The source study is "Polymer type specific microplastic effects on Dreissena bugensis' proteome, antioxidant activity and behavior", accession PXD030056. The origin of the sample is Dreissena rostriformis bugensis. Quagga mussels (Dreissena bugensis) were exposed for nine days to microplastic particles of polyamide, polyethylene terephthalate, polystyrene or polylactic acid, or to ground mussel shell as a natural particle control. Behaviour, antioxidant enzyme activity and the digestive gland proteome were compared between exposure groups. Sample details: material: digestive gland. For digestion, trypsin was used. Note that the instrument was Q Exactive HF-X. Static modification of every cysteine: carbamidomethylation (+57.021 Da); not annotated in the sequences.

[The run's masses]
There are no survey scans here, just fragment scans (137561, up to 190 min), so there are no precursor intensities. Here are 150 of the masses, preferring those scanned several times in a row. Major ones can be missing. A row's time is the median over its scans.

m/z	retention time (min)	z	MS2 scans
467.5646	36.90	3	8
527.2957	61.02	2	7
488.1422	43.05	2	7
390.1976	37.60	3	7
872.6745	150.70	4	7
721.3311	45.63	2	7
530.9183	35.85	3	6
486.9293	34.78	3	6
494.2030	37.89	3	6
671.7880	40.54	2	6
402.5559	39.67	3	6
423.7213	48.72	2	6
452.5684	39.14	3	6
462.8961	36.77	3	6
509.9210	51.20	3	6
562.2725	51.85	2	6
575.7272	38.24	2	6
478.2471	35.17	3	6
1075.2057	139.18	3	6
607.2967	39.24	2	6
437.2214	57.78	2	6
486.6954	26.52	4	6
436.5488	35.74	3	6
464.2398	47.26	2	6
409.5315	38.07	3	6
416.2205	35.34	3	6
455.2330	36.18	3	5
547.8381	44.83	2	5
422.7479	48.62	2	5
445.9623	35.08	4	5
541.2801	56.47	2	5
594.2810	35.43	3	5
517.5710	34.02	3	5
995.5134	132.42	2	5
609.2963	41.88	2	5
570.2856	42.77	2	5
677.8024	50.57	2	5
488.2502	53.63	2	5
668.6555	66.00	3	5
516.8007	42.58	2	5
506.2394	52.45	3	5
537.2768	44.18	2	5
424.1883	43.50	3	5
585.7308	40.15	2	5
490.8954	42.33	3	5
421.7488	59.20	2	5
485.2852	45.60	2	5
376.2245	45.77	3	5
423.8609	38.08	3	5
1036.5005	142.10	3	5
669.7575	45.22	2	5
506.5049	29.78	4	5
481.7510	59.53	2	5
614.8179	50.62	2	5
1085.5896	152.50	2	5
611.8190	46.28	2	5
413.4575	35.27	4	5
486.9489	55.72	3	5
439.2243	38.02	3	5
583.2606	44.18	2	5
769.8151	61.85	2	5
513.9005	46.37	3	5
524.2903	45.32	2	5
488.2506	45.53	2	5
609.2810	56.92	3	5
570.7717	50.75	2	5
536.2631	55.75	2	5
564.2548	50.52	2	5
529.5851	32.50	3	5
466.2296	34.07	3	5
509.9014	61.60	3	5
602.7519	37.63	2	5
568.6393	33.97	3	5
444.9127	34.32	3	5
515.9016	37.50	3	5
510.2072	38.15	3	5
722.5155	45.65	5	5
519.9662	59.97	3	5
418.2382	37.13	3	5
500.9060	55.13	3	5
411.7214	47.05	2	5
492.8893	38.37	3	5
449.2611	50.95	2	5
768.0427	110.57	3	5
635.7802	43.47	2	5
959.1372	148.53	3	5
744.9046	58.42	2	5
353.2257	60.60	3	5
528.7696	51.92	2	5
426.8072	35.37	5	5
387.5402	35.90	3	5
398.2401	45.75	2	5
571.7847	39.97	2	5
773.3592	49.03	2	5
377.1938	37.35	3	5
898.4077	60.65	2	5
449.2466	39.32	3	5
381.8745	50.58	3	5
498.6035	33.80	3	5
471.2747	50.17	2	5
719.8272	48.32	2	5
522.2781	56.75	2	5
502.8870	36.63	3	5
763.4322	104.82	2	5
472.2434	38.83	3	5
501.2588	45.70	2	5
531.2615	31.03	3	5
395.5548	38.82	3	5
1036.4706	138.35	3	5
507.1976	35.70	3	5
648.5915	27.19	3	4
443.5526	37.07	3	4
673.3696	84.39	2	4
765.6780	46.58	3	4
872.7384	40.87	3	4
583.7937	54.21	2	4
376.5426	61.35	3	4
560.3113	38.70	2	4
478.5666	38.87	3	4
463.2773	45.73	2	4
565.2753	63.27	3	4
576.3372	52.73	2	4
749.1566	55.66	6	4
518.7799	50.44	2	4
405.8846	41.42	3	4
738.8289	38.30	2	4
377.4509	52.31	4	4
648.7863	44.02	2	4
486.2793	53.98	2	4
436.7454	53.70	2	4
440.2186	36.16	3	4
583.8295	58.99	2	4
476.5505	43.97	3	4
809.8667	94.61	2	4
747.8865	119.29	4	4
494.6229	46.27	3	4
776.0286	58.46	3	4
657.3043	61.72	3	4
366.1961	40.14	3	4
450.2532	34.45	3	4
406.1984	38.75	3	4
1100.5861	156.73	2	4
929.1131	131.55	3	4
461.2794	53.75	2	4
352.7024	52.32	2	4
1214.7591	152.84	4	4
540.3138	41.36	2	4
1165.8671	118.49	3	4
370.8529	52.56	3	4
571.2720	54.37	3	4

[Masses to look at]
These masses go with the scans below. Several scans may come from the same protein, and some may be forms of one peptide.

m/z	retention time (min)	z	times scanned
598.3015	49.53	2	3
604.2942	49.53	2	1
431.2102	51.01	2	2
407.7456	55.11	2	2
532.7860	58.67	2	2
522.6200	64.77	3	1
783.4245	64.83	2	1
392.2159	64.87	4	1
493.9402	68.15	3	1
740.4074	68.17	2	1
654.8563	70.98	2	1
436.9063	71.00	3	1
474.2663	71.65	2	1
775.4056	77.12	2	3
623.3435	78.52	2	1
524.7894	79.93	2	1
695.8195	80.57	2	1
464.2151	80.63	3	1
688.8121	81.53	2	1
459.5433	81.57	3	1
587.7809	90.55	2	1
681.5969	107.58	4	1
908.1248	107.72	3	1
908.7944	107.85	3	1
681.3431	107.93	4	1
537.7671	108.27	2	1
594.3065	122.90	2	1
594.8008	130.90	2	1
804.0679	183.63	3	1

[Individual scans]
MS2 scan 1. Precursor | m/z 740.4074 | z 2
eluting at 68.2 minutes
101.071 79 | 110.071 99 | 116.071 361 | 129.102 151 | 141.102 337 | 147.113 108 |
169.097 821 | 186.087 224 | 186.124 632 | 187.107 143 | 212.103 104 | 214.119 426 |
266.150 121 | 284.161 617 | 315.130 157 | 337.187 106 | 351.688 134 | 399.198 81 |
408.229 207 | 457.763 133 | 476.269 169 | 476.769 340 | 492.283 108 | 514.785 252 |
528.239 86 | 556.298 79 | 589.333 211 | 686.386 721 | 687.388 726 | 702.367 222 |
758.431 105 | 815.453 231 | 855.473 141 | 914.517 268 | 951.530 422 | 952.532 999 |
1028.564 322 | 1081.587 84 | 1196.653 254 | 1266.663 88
Assignment: HVHSLQLVNPAPAP (high, 99%)
Annotated peaks: 101.071: imm(Q) | 110.071: imm(H) | 116.071: y1 | 169.097: y2-H2O | 187.107: y2 | 266.150: y3-H2O | 284.161: y3 | 337.187: y4-H2O | 408.229: b7++ | 457.763: b8++ | 514.785: b9++ | 556.298: b5-H2O | 702.367: b6 | 815.453: b7 | 914.517: b8 | 1028.564: b9 | 1196.653: b11

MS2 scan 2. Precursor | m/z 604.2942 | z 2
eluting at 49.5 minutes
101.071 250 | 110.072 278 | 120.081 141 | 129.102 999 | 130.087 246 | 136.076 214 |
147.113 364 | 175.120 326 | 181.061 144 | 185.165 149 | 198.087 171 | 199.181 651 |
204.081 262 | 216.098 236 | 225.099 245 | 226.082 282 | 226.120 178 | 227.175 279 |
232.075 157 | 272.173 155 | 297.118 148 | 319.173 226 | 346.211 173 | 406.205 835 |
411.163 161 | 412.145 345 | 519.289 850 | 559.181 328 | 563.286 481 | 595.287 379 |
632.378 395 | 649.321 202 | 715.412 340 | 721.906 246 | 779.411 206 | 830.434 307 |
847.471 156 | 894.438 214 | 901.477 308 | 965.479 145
Assignment: QNADM(+15.99)IISGSR (fairly high, 90%)
Annotated peaks: 101.071: a1 | 175.120: y1 | 199.181: internal II-CO | 225.099: b2-H2O | 226.082: b2-NH3 | 227.175: internal II | 297.118: b3-NH3 | 319.173: y3 | 406.205: y4 | 411.163: b4-H2O | 412.145: b4-NH3 | 519.289: y5 | 559.181: b5-NH3 | 595.287: parent-H2O++ | 632.378: y6 | 715.412: y7-CH4SO | 779.411: y7 | 830.434: y8-CH4SO | 894.438: y8 | 901.477: y9-CH4SO | 965.479: y9

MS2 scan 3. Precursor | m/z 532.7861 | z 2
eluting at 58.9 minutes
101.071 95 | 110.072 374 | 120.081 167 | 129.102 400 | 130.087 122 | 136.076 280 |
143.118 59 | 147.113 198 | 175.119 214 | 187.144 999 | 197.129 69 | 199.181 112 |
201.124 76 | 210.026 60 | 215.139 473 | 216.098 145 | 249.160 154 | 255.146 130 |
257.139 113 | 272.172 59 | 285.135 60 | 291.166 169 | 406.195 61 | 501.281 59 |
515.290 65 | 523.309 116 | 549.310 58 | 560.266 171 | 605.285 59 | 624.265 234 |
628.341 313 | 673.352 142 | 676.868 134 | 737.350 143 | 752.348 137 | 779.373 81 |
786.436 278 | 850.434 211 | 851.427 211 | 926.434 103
Assignment: TILIAM(+15.99)DGSK (high, 99%)
Annotated peaks: 129.102: y1-H2O | 130.087: y1-NH3 | 147.113: y1 | 187.144: a2 | 197.129: b2-H2O | 215.139: b2 | 291.166: y3 | 406.195: y4 | 560.266: y6-CH4SO | 624.265: y6 | 673.352: y7-CH4SO | 737.350: y7 | 786.436: y8-CH4SO | 850.434: y8

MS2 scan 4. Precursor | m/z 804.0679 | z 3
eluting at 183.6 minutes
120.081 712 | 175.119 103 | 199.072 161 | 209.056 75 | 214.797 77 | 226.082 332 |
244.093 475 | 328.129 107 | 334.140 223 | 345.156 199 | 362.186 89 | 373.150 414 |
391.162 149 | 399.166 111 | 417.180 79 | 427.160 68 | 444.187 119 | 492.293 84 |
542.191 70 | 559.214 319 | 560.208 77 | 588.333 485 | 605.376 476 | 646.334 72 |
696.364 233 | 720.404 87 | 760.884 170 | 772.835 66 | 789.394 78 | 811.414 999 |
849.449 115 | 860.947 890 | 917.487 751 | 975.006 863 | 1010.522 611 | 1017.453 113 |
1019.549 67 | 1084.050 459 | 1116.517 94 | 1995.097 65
Assignment: ENFADLVTET(+27.99)DKAVEDLIFGR (fairly high, 90%)
Annotated peaks: 120.081: imm(F) | 175.119: y1 | 226.082: b2-H2O | 244.093: b2 | 334.140: internal FAD | 362.186: y3-NH3 | 373.150: b3-H2O | 391.162: b3 | 444.187: b4-H2O | 492.293: y4 | 559.214: b5-H2O | 605.376: y5 | 696.364: y12++ | 720.404: y6 | 760.884: y13++ | 811.414: y14++ | 849.449: y7 | 860.947: y15++ | 917.487: y16++ | 975.006: y17++ | 1010.522: y18++ | 1019.549: y9 | 1084.050: y19++

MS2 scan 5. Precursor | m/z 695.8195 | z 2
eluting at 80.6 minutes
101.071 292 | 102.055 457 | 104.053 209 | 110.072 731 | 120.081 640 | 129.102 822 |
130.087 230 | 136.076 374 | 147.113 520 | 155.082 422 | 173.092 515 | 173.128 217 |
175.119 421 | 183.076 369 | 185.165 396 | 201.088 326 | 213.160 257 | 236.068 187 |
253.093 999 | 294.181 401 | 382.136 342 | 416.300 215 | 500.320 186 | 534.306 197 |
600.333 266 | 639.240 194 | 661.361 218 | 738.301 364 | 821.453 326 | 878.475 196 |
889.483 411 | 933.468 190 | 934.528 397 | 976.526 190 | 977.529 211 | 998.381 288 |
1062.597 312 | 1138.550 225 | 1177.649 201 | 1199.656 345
Assignment: not identified

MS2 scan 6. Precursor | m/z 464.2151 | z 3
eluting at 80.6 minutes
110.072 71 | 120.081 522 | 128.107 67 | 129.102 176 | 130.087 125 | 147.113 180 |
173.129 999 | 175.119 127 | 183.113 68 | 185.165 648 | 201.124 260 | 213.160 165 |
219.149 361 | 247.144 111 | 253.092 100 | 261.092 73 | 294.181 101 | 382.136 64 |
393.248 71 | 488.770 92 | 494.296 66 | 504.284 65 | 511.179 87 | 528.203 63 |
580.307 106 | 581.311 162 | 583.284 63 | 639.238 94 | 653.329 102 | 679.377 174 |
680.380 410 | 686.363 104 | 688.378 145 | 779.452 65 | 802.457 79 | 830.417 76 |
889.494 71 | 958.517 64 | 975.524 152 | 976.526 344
Assignment: unassigned

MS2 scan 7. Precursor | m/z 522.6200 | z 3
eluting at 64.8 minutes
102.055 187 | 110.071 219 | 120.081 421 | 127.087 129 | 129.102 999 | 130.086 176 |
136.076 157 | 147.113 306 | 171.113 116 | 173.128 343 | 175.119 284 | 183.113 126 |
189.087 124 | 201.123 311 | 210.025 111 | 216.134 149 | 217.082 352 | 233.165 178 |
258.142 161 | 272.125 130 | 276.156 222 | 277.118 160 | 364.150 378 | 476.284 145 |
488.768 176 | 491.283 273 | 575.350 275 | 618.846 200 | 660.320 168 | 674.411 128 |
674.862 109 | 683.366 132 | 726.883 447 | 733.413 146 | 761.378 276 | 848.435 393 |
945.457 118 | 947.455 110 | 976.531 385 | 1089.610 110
Assignment: LSEFIKDELSKEK (high, 99%)
Annotated peaks: 102.055: imm(E) | 120.081: imm(F) | 129.102: y1-H2O | 130.086: y1-NH3 | 147.113: y1 | 173.128: a2 | 183.113: b2-H2O | 189.087: internal SE-CO | 201.123: b2 | 216.134: internal SK | 217.082: internal SE | 258.142: y2-H2O | 276.156: y2 | 277.118: internal EF | 364.150: internal SEF | 488.768: y8++ | 491.283: y4 | 618.846: y10++ | 683.366: y11++ | 726.883: y12++ | 733.413: y6 | 848.435: y7 | 945.457: b8-NH3 | 976.531: y8 | 1089.610: y9

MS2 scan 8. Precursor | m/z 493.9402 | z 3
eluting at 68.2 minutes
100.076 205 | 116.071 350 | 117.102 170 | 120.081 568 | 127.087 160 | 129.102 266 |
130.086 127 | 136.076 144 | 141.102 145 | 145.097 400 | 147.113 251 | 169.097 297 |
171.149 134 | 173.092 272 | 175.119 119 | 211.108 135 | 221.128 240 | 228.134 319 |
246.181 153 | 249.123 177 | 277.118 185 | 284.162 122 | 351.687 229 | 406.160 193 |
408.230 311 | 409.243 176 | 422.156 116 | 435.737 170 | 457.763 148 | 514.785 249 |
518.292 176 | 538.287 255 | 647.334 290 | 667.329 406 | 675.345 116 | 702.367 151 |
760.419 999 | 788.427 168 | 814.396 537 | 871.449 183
Same neutral mass as scan 1, in a different charge state and at about the same time. Shared peaks include scan 1's b6, b7++, b8++, b9++, y1 and y3.
Assignment: HVHSLQLVNPAPAP (fairly high, 90%)
Annotated peaks: 116.071: y1 | 169.097: y2-H2O | 284.162: y3 | 351.687: b6++ | 408.230: b7++ | 457.763: b8++ | 514.785: b9++ | 702.367: b6

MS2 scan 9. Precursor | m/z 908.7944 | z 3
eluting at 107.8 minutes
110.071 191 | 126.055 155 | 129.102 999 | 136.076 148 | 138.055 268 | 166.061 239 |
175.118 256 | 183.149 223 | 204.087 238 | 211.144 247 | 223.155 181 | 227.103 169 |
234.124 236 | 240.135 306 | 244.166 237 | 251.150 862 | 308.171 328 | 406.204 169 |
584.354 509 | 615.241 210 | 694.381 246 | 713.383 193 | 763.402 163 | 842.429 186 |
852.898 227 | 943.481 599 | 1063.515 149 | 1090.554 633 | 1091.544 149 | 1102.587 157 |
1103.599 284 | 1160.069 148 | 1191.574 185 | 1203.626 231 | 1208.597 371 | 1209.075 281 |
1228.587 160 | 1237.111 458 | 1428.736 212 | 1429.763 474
Assignment: LHGPPGESIIMAAEKQNADMIISGSR at M+2 (medium, 80%) / LHGPPGESIIMAAEKQ(+0.98)NADMIISGSR at M+1 (very low, 10%)
Deamidation and a 13C precursor both add about 1 Da.
Annotated peaks, assuming the first: 110.071: imm(H) | 175.118: y1 | 223.155: a2 | 251.150: b2 | 308.171: b3 | 406.204: y4 | 763.402: y7 | 852.898: y16-NH3++ | 1063.515: y10 | 1191.574: y11 | 1203.626: b12

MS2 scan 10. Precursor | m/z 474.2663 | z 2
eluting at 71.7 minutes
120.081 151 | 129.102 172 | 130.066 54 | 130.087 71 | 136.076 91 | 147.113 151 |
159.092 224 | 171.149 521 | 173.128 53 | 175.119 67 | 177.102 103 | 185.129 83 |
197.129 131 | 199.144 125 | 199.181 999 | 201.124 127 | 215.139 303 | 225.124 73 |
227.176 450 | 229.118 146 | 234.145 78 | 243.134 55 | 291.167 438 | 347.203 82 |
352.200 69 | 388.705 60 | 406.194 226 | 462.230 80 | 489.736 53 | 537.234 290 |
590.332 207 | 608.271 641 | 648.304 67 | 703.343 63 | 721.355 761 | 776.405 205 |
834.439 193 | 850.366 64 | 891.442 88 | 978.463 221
Compared with scan 3, the neutral mass is about 117.04 Da lighter. Recurring here: scan 3's y1, y3 and y4.
Assignment: ILIAMDGSK (high, 99%)
Annotated peaks: 129.102: y1-H2O | 130.087: y1-NH3 | 147.113: y1 | 185.129: internal IA | 199.181: a2 | 227.176: b2 | 234.145: y2 | 291.167: y3 | 406.194: y4 | 537.234: y5 | 608.271: y6 | 703.343: y7-H2O | 721.355: y7 | 834.439: y8

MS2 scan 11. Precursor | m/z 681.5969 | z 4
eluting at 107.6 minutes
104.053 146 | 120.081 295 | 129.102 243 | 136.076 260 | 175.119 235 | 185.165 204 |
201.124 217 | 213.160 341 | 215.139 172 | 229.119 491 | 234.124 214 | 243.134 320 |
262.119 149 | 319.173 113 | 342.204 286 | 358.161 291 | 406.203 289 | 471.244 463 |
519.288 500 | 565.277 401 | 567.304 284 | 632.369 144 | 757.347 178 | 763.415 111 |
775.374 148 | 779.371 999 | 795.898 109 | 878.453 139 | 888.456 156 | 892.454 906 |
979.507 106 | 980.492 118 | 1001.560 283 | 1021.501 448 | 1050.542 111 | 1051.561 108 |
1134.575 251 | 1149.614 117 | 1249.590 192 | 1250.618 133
Assignment: LHGPPGESIIMAAEKQNADMIISGSR at M+1 (fairly high, 90%)
Annotated peaks: 104.053: imm(M) | 175.119: y1 | 319.173: y3 | 406.203: y4 | 519.288: y5 | 632.369: y6 | 763.415: y7 | 775.374: b8 | 795.898: y15++ | 878.453: y8 | 888.456: b9 | 980.492: b19++

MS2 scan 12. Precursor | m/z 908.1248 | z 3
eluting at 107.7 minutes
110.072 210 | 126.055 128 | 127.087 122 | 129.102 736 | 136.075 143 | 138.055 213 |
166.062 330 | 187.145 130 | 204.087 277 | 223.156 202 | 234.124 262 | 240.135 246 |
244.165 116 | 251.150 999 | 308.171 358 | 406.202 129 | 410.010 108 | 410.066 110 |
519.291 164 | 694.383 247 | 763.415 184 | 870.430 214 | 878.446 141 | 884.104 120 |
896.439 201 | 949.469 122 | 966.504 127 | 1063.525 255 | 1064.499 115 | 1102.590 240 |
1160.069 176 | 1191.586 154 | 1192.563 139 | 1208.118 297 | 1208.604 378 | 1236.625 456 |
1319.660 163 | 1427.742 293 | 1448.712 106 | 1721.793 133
Assignment: LHGPPGESIIMAAEKQNADMIISGSR (fairly high, 90%)
Annotated peaks: 110.072: imm(H) | 223.156: a2 | 251.150: b2 | 308.171: b3 | 406.202: y4 | 519.291: y5 | 763.415: y7 | 870.430: b9-H2O | 878.446: y8 | 949.469: y9 | 1063.525: y10 | 1191.586: y11 | 1208.118: y23++ | 1236.625: y24++ | 1319.660: y12 | 1448.712: y13

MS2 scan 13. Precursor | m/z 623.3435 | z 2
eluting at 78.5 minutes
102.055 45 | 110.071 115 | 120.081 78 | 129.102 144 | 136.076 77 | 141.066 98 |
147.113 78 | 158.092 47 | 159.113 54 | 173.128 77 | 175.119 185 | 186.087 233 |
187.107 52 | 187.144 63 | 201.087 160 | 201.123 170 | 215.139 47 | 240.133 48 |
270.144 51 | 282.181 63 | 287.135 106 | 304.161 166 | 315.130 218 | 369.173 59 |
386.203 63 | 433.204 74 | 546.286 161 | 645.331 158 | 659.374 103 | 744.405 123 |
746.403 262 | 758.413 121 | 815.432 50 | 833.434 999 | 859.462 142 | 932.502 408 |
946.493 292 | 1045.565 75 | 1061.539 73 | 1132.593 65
Assignment: LSVSTINELNR (high, 99%)
Annotated peaks: 102.055: imm(E) | 158.092: y1-NH3 | 173.128: a2 | 175.119: y1 | 201.123: b2 | 282.181: b3-H2O | 645.331: y5 | 758.413: y6 | 859.462: y7 | 946.493: y8 | 1045.565: y9 | 1132.593: y10

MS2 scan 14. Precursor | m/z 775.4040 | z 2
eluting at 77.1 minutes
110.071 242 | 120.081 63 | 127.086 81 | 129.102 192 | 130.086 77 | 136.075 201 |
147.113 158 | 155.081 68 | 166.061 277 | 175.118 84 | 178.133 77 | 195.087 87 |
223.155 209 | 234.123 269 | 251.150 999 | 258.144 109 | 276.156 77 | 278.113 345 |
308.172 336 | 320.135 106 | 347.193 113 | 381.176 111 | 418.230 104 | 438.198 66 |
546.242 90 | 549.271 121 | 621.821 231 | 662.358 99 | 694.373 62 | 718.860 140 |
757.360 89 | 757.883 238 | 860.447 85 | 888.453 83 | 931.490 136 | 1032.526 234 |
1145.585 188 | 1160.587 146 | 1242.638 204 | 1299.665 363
Relative to scan 12, the neutral mass is about 1172.56 Da lighter. Recurring here: scan 12's b2 and b3. Shifted by that mass: that scan's y13 to 276.156 (y2 here).
Assignment: LHGPPGESIIMAAEK (high, 99%)
Annotated peaks: 110.071: imm(H) | 127.086: internal GP-CO | 129.102: y1-H2O | 130.086: y1-NH3 | 147.113: y1 | 155.081: internal GP | 195.087: internal HG | 223.155: a2 | 251.150: b2 | 258.144: y2-H2O | 276.156: y2 | 308.172: b3 | 347.193: y3 | 381.176: internal PPGE | 418.230: y4 | 549.271: y5 | 621.821: y12++ | 662.358: y6 | 718.860: y14++ | 757.360: b8-H2O | 888.453: b9 | 1145.585: y11 | 1242.638: y12 | 1299.665: y13

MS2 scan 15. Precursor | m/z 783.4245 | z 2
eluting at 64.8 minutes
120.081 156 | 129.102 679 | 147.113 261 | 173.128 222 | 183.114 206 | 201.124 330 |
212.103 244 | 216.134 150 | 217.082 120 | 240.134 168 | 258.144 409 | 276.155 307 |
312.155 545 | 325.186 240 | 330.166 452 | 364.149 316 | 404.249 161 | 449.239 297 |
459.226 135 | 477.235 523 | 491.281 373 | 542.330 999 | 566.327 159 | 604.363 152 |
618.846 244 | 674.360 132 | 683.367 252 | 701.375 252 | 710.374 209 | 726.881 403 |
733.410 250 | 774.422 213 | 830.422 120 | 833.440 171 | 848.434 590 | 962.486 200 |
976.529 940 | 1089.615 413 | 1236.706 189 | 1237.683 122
Same neutral mass as scan 7, in a different charge state and at about the same time. The peaks in common include scan 7's y4, y6, y7, y8, y9, y10++, y11++ and y12++.
Assignment: LSEFIKDELSKEK (high, 99%)
Annotated peaks: 120.081: imm(F) | 129.102: y1-H2O | 147.113: y1 | 173.128: a2 | 183.114: b2-H2O | 201.124: b2 | 216.134: internal SK | 217.082: internal SE | 258.144: y2-H2O | 276.155: y2 | 312.155: b3-H2O | 330.166: b3 | 364.149: internal SEF | 404.249: y3 | 449.239: a4 | 459.226: b4-H2O | 477.235: b4 | 491.281: y4 | 604.363: y5 | 618.846: y10++ | 674.360: y11-H2O++ | 683.367: y11++ | 710.374: b12++ | 726.881: y12++ | 733.410: y6 | 774.422: parent-H2O++ | 830.422: y7-H2O | 833.440: b7 | 848.434: y7 | 962.486: b8 | 976.529: y8 | 1089.615: y9

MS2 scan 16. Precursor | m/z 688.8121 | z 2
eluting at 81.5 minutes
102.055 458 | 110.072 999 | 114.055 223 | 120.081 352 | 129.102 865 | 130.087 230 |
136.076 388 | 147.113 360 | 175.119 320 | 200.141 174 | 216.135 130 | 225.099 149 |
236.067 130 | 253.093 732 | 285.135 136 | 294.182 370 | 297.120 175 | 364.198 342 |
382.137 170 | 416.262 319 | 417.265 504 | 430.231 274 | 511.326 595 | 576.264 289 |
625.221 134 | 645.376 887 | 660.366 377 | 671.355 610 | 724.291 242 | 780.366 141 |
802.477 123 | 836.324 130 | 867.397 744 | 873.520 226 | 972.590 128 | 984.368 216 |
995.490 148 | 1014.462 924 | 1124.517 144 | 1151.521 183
Assignment: DHEDQVMEVFK (high, 99%)
Annotated peaks: 102.055: imm(E) | 110.072: imm(H) | 120.081: imm(F) | 129.102: y1-H2O | 130.087: y1-NH3 | 147.113: y1 | 225.099: a2 | 253.093: b2 | 294.182: y2 | 382.137: b3 | 625.221: b5 | 724.291: b6 | 984.368: b8 | 995.490: y8

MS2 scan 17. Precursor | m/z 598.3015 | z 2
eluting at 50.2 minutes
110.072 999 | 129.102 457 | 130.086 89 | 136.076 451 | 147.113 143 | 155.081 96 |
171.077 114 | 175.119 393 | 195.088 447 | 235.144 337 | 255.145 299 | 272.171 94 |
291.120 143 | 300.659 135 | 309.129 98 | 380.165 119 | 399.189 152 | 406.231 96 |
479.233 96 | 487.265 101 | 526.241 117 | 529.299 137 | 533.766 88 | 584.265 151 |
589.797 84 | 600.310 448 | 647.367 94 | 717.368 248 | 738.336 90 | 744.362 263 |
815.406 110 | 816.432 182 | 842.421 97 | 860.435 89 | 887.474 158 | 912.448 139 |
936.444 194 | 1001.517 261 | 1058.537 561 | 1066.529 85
Assignment: none found

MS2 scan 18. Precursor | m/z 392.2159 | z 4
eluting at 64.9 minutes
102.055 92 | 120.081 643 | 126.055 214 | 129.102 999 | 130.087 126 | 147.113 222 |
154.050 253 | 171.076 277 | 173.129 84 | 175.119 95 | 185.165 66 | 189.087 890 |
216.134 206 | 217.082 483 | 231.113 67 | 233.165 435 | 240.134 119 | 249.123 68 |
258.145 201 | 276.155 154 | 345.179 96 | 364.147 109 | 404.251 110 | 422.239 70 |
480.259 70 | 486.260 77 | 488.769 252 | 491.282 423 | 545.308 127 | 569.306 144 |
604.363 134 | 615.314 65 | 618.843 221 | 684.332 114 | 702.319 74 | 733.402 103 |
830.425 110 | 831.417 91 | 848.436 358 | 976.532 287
The same neutral mass as scan 15, at another charge and at about the same time. Shared peaks include that scan's y2, y3, y4, y5, y6, y7, y8 and y10++.
Assignment: LSEFIKDELSKEK (high, 99%)
Annotated peaks: 102.055: imm(E) | 120.081: imm(F) | 129.102: y1-H2O | 130.087: y1-NH3 | 147.113: y1 | 173.129: a2 | 189.087: internal SE-CO | 216.134: internal SK | 217.082: internal SE | 258.145: y2-H2O | 276.155: y2 | 345.179: internal SKE | 364.147: internal SEF | 404.251: y3 | 480.259: y8-NH3++ | 488.769: y8++ | 491.282: y4 | 545.308: y9++ | 604.363: y5 | 618.843: y10++ | 733.402: y6 | 830.425: y7-H2O | 831.417: y7-NH3 | 848.436: y7 | 976.532: y8

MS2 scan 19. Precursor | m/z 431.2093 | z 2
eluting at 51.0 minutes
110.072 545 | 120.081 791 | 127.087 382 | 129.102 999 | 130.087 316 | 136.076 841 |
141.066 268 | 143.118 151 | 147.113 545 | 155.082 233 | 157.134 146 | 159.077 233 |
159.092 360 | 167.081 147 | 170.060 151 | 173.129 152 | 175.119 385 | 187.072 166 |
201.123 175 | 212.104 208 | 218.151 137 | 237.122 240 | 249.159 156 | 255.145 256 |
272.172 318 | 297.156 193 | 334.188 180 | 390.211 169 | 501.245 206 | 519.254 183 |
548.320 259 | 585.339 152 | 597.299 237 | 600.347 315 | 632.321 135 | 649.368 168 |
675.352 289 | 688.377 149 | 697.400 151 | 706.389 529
Assignment: AN(+0.98)GVEGWK (high, 98%)
Annotated peaks: 129.102: y1-H2O | 130.087: y1-NH3 | 147.113: y1 | 159.077: a2 | 159.092: imm(W) | 187.072: b2 | 390.211: y3 | 501.245: y4-H2O | 519.254: y4 | 675.352: y6

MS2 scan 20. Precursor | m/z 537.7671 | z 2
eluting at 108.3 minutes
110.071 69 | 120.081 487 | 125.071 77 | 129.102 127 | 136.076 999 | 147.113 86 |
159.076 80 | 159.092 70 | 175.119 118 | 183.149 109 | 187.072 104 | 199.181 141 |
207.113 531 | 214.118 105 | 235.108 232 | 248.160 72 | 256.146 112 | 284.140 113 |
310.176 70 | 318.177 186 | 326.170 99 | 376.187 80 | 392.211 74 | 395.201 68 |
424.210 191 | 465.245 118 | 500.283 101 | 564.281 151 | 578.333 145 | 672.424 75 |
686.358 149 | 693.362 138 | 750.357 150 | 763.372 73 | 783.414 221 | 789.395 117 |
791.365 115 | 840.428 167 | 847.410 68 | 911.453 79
Assignment: YAFDLFNGK (high, 99%)
Annotated peaks: 120.081: imm(F) | 129.102: y1-H2O | 136.076: imm(Y) | 147.113: y1 | 207.113: a2 | 235.108: b2 | 318.177: y3 | 376.187: internal FDL | 465.245: y4 | 578.333: y5 | 693.362: y6 | 840.428: y7 | 911.453: y8

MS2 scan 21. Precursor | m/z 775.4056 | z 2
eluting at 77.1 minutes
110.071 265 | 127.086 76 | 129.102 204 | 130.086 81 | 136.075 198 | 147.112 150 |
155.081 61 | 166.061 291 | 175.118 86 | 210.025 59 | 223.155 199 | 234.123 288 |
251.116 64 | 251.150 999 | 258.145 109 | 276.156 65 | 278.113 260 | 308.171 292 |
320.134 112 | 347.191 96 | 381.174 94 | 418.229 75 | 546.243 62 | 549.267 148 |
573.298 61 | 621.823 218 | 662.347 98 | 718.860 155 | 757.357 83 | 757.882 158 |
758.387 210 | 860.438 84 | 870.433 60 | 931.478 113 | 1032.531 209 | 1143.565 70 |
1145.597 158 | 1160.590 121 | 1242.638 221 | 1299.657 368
Same precursor as scan 14 and at about the same time. The peaks in common include that scan's y4, y5, y6, y11, y12, y12++, y13 and y14++.
Assignment: LHGPPGESIIMAAEK (high, 99%)
Annotated peaks: 110.071: imm(H) | 127.086: internal GP-CO | 129.102: y1-H2O | 130.086: y1-NH3 | 147.112: y1 | 155.081: internal GP | 223.155: a2 | 251.150: b2 | 258.145: y2-H2O | 276.156: y2 | 308.171: b3 | 347.191: y3 | 381.174: internal PPGE | 418.229: y4 | 549.267: y5 | 573.298: y11++ | 621.823: y12++ | 662.347: y6 | 718.860: y14++ | 757.357: b8-H2O | 870.433: b9-H2O | 1145.597: y11 | 1242.638: y12 | 1299.657: y13

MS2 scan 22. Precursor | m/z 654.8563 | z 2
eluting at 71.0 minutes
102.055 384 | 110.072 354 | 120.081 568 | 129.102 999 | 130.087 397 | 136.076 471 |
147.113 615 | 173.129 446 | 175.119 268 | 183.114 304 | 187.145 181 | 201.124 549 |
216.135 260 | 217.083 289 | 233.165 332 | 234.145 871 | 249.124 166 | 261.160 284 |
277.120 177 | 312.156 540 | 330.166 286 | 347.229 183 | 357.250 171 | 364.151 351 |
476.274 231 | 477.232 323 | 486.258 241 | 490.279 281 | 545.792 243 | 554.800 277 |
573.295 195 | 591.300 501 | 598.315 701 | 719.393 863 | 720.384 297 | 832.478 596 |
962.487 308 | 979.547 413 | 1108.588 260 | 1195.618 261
Relative to scan 15, the neutral mass is about 257.14 Da lighter. Shared peaks include scan 15's b2, b3, b4, b8 and y1. Moved by the same mass: that scan's y4 to 234.145 (y2 here), y5 to 347.229 (y3 here), y6 to 476.274 (y4 here), y7 to 591.300 (y5 here), y8 to 719.393 (y6 here).
Assignment: LSEFIKDELSK (high, 99%)
Annotated peaks: 102.055: imm(E) | 120.081: imm(F) | 129.102: y1-H2O | 130.087: y1-NH3 | 147.113: y1 | 173.129: a2 | 183.114: b2-H2O | 201.124: b2 | 216.135: y2-H2O | 217.083: internal SE | 233.165: internal FI-CO | 234.145: y2 | 249.124: internal EF-CO | 261.160: internal FI | 277.120: internal EF | 312.156: b3-H2O | 330.166: b3 | 347.229: y3 | 364.151: internal SEF | 476.274: y4 | 477.232: b4 | 486.258: internal IKDE | 490.279: y8++ | 545.792: y9-H2O++ | 554.800: y9++ | 573.295: y5-H2O | 591.300: y5 | 598.315: y10++ | 719.393: y6 | 832.478: y7 | 962.487: b8 | 979.547: y8 | 1108.588: y9 | 1195.618: y10

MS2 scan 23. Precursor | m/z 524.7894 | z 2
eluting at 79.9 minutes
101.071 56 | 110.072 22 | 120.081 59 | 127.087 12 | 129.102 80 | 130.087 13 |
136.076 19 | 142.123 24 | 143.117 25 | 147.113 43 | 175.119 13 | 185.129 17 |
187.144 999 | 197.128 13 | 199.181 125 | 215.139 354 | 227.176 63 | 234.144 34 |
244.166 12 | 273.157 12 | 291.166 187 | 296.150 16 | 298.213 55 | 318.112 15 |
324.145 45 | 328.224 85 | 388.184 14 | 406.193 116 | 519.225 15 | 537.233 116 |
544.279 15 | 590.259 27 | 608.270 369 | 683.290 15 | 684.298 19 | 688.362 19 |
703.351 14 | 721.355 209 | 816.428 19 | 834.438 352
Against scan 3, the neutral mass is about 15.99 Da lighter. Recurring here: scan 3's b2, y1, y3 and y4. Moved by the same mass: scan 3's y6 to 608.270, y7 to 721.355, y8 to 834.438.
Assignment: TILIAMDGSK (high, 99%)
Annotated peaks: 129.102: y1-H2O | 130.087: y1-NH3 | 147.113: y1 | 185.129: internal IA | 187.144: a2 | 197.128: b2-H2O | 199.181: internal IL-CO | 215.139: b2 | 227.176: internal IL | 234.144: y2 | 273.157: y3-H2O | 291.166: y3 | 298.213: internal LIA | 318.112: internal AMD | 328.224: b3 | 388.184: y4-H2O | 406.193: y4 | 519.225: y5-H2O | 537.233: y5 | 590.259: y6-H2O | 608.270: y6 | 703.351: y7-H2O | 721.355: y7 | 816.428: y8-H2O | 834.438: y8

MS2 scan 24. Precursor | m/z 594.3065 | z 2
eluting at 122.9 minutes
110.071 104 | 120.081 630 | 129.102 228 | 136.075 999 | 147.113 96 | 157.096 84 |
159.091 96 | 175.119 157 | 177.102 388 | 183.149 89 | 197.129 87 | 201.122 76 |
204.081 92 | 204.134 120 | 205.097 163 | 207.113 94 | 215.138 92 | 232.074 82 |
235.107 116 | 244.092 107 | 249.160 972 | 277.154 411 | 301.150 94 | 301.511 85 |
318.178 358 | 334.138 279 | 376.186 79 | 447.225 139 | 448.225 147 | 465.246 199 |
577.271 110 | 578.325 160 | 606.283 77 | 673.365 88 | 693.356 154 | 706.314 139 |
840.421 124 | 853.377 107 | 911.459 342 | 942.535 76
Relative to scan 20, this peptide measures about 113.08 Da heavier. Shared peaks include scan 20's y1, y3, y4, y5, y6, y7 and y8.
Assignment: IYAFDLFNGK (high, 99%)
Annotated peaks: 120.081: imm(F) | 129.102: y1-H2O | 136.075: imm(Y) | 147.113: y1 | 204.134: y2 | 207.113: internal YA-CO | 235.107: internal YA | 249.160: a2 | 277.154: b2 | 301.150: y3-NH3 | 318.178: y3 | 334.138: internal AFD | 376.186: internal FDL | 447.225: y8-H2O++ | 465.246: y4 | 578.325: y5 | 693.356: y6 | 840.421: y7 | 911.459: y8

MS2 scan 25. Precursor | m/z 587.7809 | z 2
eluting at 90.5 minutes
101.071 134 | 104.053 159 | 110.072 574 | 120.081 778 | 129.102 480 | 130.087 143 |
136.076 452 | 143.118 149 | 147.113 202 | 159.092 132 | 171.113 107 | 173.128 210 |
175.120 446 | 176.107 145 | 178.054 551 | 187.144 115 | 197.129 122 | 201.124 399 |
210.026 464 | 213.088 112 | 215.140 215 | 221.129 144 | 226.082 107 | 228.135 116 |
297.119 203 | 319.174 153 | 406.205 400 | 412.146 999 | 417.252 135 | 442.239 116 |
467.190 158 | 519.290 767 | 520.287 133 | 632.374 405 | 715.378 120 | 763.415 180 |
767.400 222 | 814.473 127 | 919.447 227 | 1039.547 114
Against scan 2, this peptide measures about 33.03 Da lighter. The peaks in common include scan 2's y1, y3, y4, y5 and y6.
Assignment: (-17.03)-QNADMIISGSR (high, 99%)
Annotated peaks: 101.071: imm(Q) | 104.053: imm(M) | 175.120: y1 | 226.082: b2 | 297.119: b3 | 319.174: y3 | 406.205: y4 | 412.146: b4 | 519.290: y5 | 632.374: y6 | 763.415: y7

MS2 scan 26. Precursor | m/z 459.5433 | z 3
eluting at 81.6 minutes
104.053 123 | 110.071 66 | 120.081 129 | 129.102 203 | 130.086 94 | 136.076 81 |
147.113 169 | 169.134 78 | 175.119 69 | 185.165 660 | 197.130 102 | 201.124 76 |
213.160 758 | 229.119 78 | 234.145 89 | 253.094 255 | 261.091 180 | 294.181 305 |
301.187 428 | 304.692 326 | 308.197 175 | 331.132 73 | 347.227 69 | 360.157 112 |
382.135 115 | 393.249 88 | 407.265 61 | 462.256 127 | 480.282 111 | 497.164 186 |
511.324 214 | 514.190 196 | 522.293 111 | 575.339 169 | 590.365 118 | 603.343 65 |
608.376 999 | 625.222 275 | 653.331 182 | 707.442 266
The same neutral mass as scan 16, at another charge and at about the same time. Shared peaks include that scan's b2, b3, b5, y1 and y2.
Assignment: DHEDQVMEVFK (high, 99%)
Annotated peaks: 104.053: imm(M) | 110.071: imm(H) | 120.081: imm(F) | 129.102: y1-H2O | 130.086: y1-NH3 | 147.113: y1 | 197.130: y3++ | 253.094: b2 | 294.181: y2 | 360.157: internal VME | 382.135: b3 | 393.249: y3 | 497.164: b4 | 522.293: y4 | 625.222: b5 | 653.331: y5
Likely also present: IVVPPLPGK [z=2] - 213.160: b2 | 301.187: y3 | 511.324: y5 | 608.376: y6 | 707.442: y7

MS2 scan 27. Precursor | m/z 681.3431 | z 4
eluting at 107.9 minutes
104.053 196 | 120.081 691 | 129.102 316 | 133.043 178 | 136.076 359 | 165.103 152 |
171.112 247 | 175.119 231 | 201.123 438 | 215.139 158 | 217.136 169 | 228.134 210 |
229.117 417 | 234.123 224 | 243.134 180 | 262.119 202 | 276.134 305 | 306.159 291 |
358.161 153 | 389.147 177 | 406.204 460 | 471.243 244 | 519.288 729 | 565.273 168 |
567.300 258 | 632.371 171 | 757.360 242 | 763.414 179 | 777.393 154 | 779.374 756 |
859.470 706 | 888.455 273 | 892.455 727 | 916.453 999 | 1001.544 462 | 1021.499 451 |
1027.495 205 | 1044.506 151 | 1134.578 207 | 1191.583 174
Same neutral mass as scan 12, in a different charge state and at about the same time. Recurring here: scan 12's y4, y5, y7 and y11.
Assignment: LHGPPGESIIMAAEKQNADMIISGSR (fairly high, 90%)
Annotated peaks: 104.053: imm(M) | 175.119: y1 | 406.204: y4 | 519.288: y5 | 632.371: y6 | 757.360: b8-H2O | 763.414: y7 | 888.455: b9 | 1001.544: b10 | 1191.583: y11

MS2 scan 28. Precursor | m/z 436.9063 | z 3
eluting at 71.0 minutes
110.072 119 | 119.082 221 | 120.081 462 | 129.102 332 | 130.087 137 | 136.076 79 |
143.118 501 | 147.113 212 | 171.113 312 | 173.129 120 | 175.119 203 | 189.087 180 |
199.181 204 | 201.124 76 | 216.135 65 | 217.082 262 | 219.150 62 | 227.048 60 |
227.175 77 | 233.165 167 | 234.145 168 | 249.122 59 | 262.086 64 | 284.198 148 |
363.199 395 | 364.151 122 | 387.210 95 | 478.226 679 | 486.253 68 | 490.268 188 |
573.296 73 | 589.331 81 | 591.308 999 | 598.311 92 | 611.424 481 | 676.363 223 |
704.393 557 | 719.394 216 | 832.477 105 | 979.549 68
The same neutral mass as scan 22, in a different charge state and at about the same time. Shared peaks include that scan's b2, y1, y2, y6, y7, y8 and y10++.
Assignment: LSEFIKDELSK (high, 99%)
Annotated peaks: 120.081: imm(F) | 129.102: y1-H2O | 130.087: y1-NH3 | 147.113: y1 | 173.129: a2 | 201.124: b2 | 216.135: y2-H2O | 234.145: y2 | 364.151: internal SEF | 486.253: internal IKDE | 598.311: y10++ | 719.394: y6 | 832.477: y7 | 979.549: y8

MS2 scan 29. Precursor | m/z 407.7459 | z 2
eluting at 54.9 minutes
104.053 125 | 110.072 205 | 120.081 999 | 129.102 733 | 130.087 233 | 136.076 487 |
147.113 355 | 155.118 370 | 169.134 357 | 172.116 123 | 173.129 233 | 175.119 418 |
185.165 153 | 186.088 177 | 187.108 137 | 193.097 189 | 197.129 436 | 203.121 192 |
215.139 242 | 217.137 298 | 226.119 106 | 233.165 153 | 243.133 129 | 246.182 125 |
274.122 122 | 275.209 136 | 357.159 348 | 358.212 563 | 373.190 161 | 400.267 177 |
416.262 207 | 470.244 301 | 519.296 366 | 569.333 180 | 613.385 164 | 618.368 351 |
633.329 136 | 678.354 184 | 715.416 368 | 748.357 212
Assignment: VPVCIVK (high, 99%)
Annotated peaks: 129.102: y1-H2O | 130.087: y1-NH3 | 147.113: y1 | 169.134: a2 | 197.129: b2 | 246.182: y2 | 357.159: internal PVC | 358.212: y6++ | 373.190: internal VCI | 470.244: internal PVCI | 519.296: y4 | 618.368: y5 | 715.416: y6

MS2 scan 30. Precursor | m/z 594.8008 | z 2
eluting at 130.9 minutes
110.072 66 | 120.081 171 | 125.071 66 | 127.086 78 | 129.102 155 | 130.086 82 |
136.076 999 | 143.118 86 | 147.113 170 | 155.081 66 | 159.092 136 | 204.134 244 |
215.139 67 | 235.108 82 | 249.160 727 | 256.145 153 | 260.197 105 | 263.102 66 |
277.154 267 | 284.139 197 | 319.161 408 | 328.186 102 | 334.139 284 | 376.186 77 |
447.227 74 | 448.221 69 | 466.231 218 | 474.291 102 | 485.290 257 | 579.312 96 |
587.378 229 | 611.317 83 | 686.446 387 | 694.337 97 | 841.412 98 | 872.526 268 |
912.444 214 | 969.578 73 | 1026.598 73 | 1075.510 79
Relative to scan 24, the neutral mass is about 0.99 Da heavier. Recurring here: that scan's b2, y1 and y2. Shifted by that mass: scan 24's y3 to 319.161, y4 to 466.231, y5 to 579.312, y6 to 694.337, y7 to 841.412.
Assignment: IYAFDLFN(+0.98)GK (high, 99%)
Annotated peaks: 120.081: imm(F) | 129.102: y1-H2O | 130.086: y1-NH3 | 136.076: imm(Y) | 147.113: y1 | 204.134: y2 | 235.108: internal YA | 249.160: a2 | 263.102: internal FD | 277.154: b2 | 319.161: y3 | 334.139: internal AFD | 376.186: internal FDL | 447.227: internal AFDL | 448.221: y8-NH3++ | 466.231: y4 | 579.312: y5 | 694.337: y6 | 841.412: y7 | 912.444: y8 | 1075.510: y9

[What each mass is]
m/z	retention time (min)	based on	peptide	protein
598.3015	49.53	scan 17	no label	-
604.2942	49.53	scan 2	QNADM(+15.99)IISGSR	UspA domain-containing protein (A0A9D4K9E3)
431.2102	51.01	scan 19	AN(+0.98)GVEGWK	Complement component 1 Q subcomponent-binding protein, mitochondrial (A0A9D4MZ78)
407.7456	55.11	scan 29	VPVCIVK	UspA domain-containing protein (A0A9D4K9E3)
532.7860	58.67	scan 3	TILIAM(+15.99)DGSK	UspA domain-containing protein (A0A9D4K9E3)
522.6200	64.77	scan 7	LSEFIKDELSKEK	Complement component 1 Q subcomponent-binding protein, mitochondrial (A0A9D4MZ78)
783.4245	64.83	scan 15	LSEFIKDELSKEK	Complement component 1 Q subcomponent-binding protein, mitochondrial (A0A9D4MZ78)
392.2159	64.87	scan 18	LSEFIKDELSKEK	Complement component 1 Q subcomponent-binding protein, mitochondrial (A0A9D4MZ78)
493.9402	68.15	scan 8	HVHSLQLVNPAPAP	Uncharacterized protein (A0A9D4KNF3)
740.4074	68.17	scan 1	HVHSLQLVNPAPAP	Uncharacterized protein (A0A9D4KNF3)
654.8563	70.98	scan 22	LSEFIKDELSK	Complement component 1 Q subcomponent-binding protein, mitochondrial (A0A9D4MZ78)
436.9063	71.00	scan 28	LSEFIKDELSK	Complement component 1 Q subcomponent-binding protein, mitochondrial (A0A9D4MZ78)
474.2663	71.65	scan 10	ILIAMDGSK	UspA domain-containing protein (A0A9D4K9E3)
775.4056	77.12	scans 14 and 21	LHGPPGESIIMAAEK	UspA domain-containing protein (A0A9D4K9E3)
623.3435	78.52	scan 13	LSVSTINELNR	Inositol-1-monophosphatase (A0A9D4IDH3)
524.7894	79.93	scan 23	TILIAMDGSK	UspA domain-containing protein (A0A9D4K9E3)
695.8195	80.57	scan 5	no label	-
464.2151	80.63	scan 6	no label	-
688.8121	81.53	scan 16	DHEDQVMEVFK	UspA domain-containing protein (A0A9D4K9E3)
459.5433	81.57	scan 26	DHEDQVMEVFK	UspA domain-containing protein (A0A9D4K9E3)
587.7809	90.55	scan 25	(-17.03)-QNADMIISGSR	UspA domain-containing protein (A0A9D4K9E3)
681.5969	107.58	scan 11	LHGPPGESIIMAAEKQNADMIISGSR at M+1	UspA domain-containing protein (A0A9D4K9E3)
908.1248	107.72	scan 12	LHGPPGESIIMAAEKQNADMIISGSR	UspA domain-containing protein (A0A9D4K9E3)
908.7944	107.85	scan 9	LHGPPGESIIMAAEKQNADMIISGSR at M+2 (uncertain)	UspA domain-containing protein (A0A9D4K9E3)
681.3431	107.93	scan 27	LHGPPGESIIMAAEKQNADMIISGSR	UspA domain-containing protein (A0A9D4K9E3)
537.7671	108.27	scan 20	YAFDLFNGK	Uncharacterized protein (A0A9D4KNF3)
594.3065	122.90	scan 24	IYAFDLFNGK	Uncharacterized protein (A0A9D4KNF3)
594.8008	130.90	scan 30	IYAFDLFN(+0.98)GK	Uncharacterized protein (A0A9D4KNF3)
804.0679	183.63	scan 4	ENFADLVTET(+27.99)DKAVEDLIFGR	Inositol-1-monophosphatase (A0A9D4IDH3)

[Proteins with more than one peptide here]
- Scans 1, 8, 20, 24 and 30: 3 peptides of Uncharacterized protein (DPMN_116163, A0A9D4KNF3, Dreissena polymorpha). These scans cover residues 95-104 and 226-239 of its 249 residues.
- Scans 2, 3, 9, 10, 11, 12, 14, 16, 21, 23, 25, 26, 27 and 29: 7 peptides of UspA domain-containing protein (DPMN_108951, A0A9D4K9E3, Dreissena polymorpha). These scans cover residues 11-20, 71-81, 99-124 and 147-153 of its 162 residues.
- Scans 4 and 13: 2 peptides of Inositol-1-monophosphatase (DPMN_169564, A0A9D4IDH3, Dreissena polymorpha). These scans cover residues 37-57 and 146-156 of its 273 residues.
- Scans 7, 15, 18, 19, 22 and 28: 3 peptides of Complement component 1 Q subcomponent-binding protein, mitochondrial (DPMN_009224, A0A9D4MZ78, Dreissena polymorpha). These scans cover residues 35-47 and 55-62 of its 233 residues.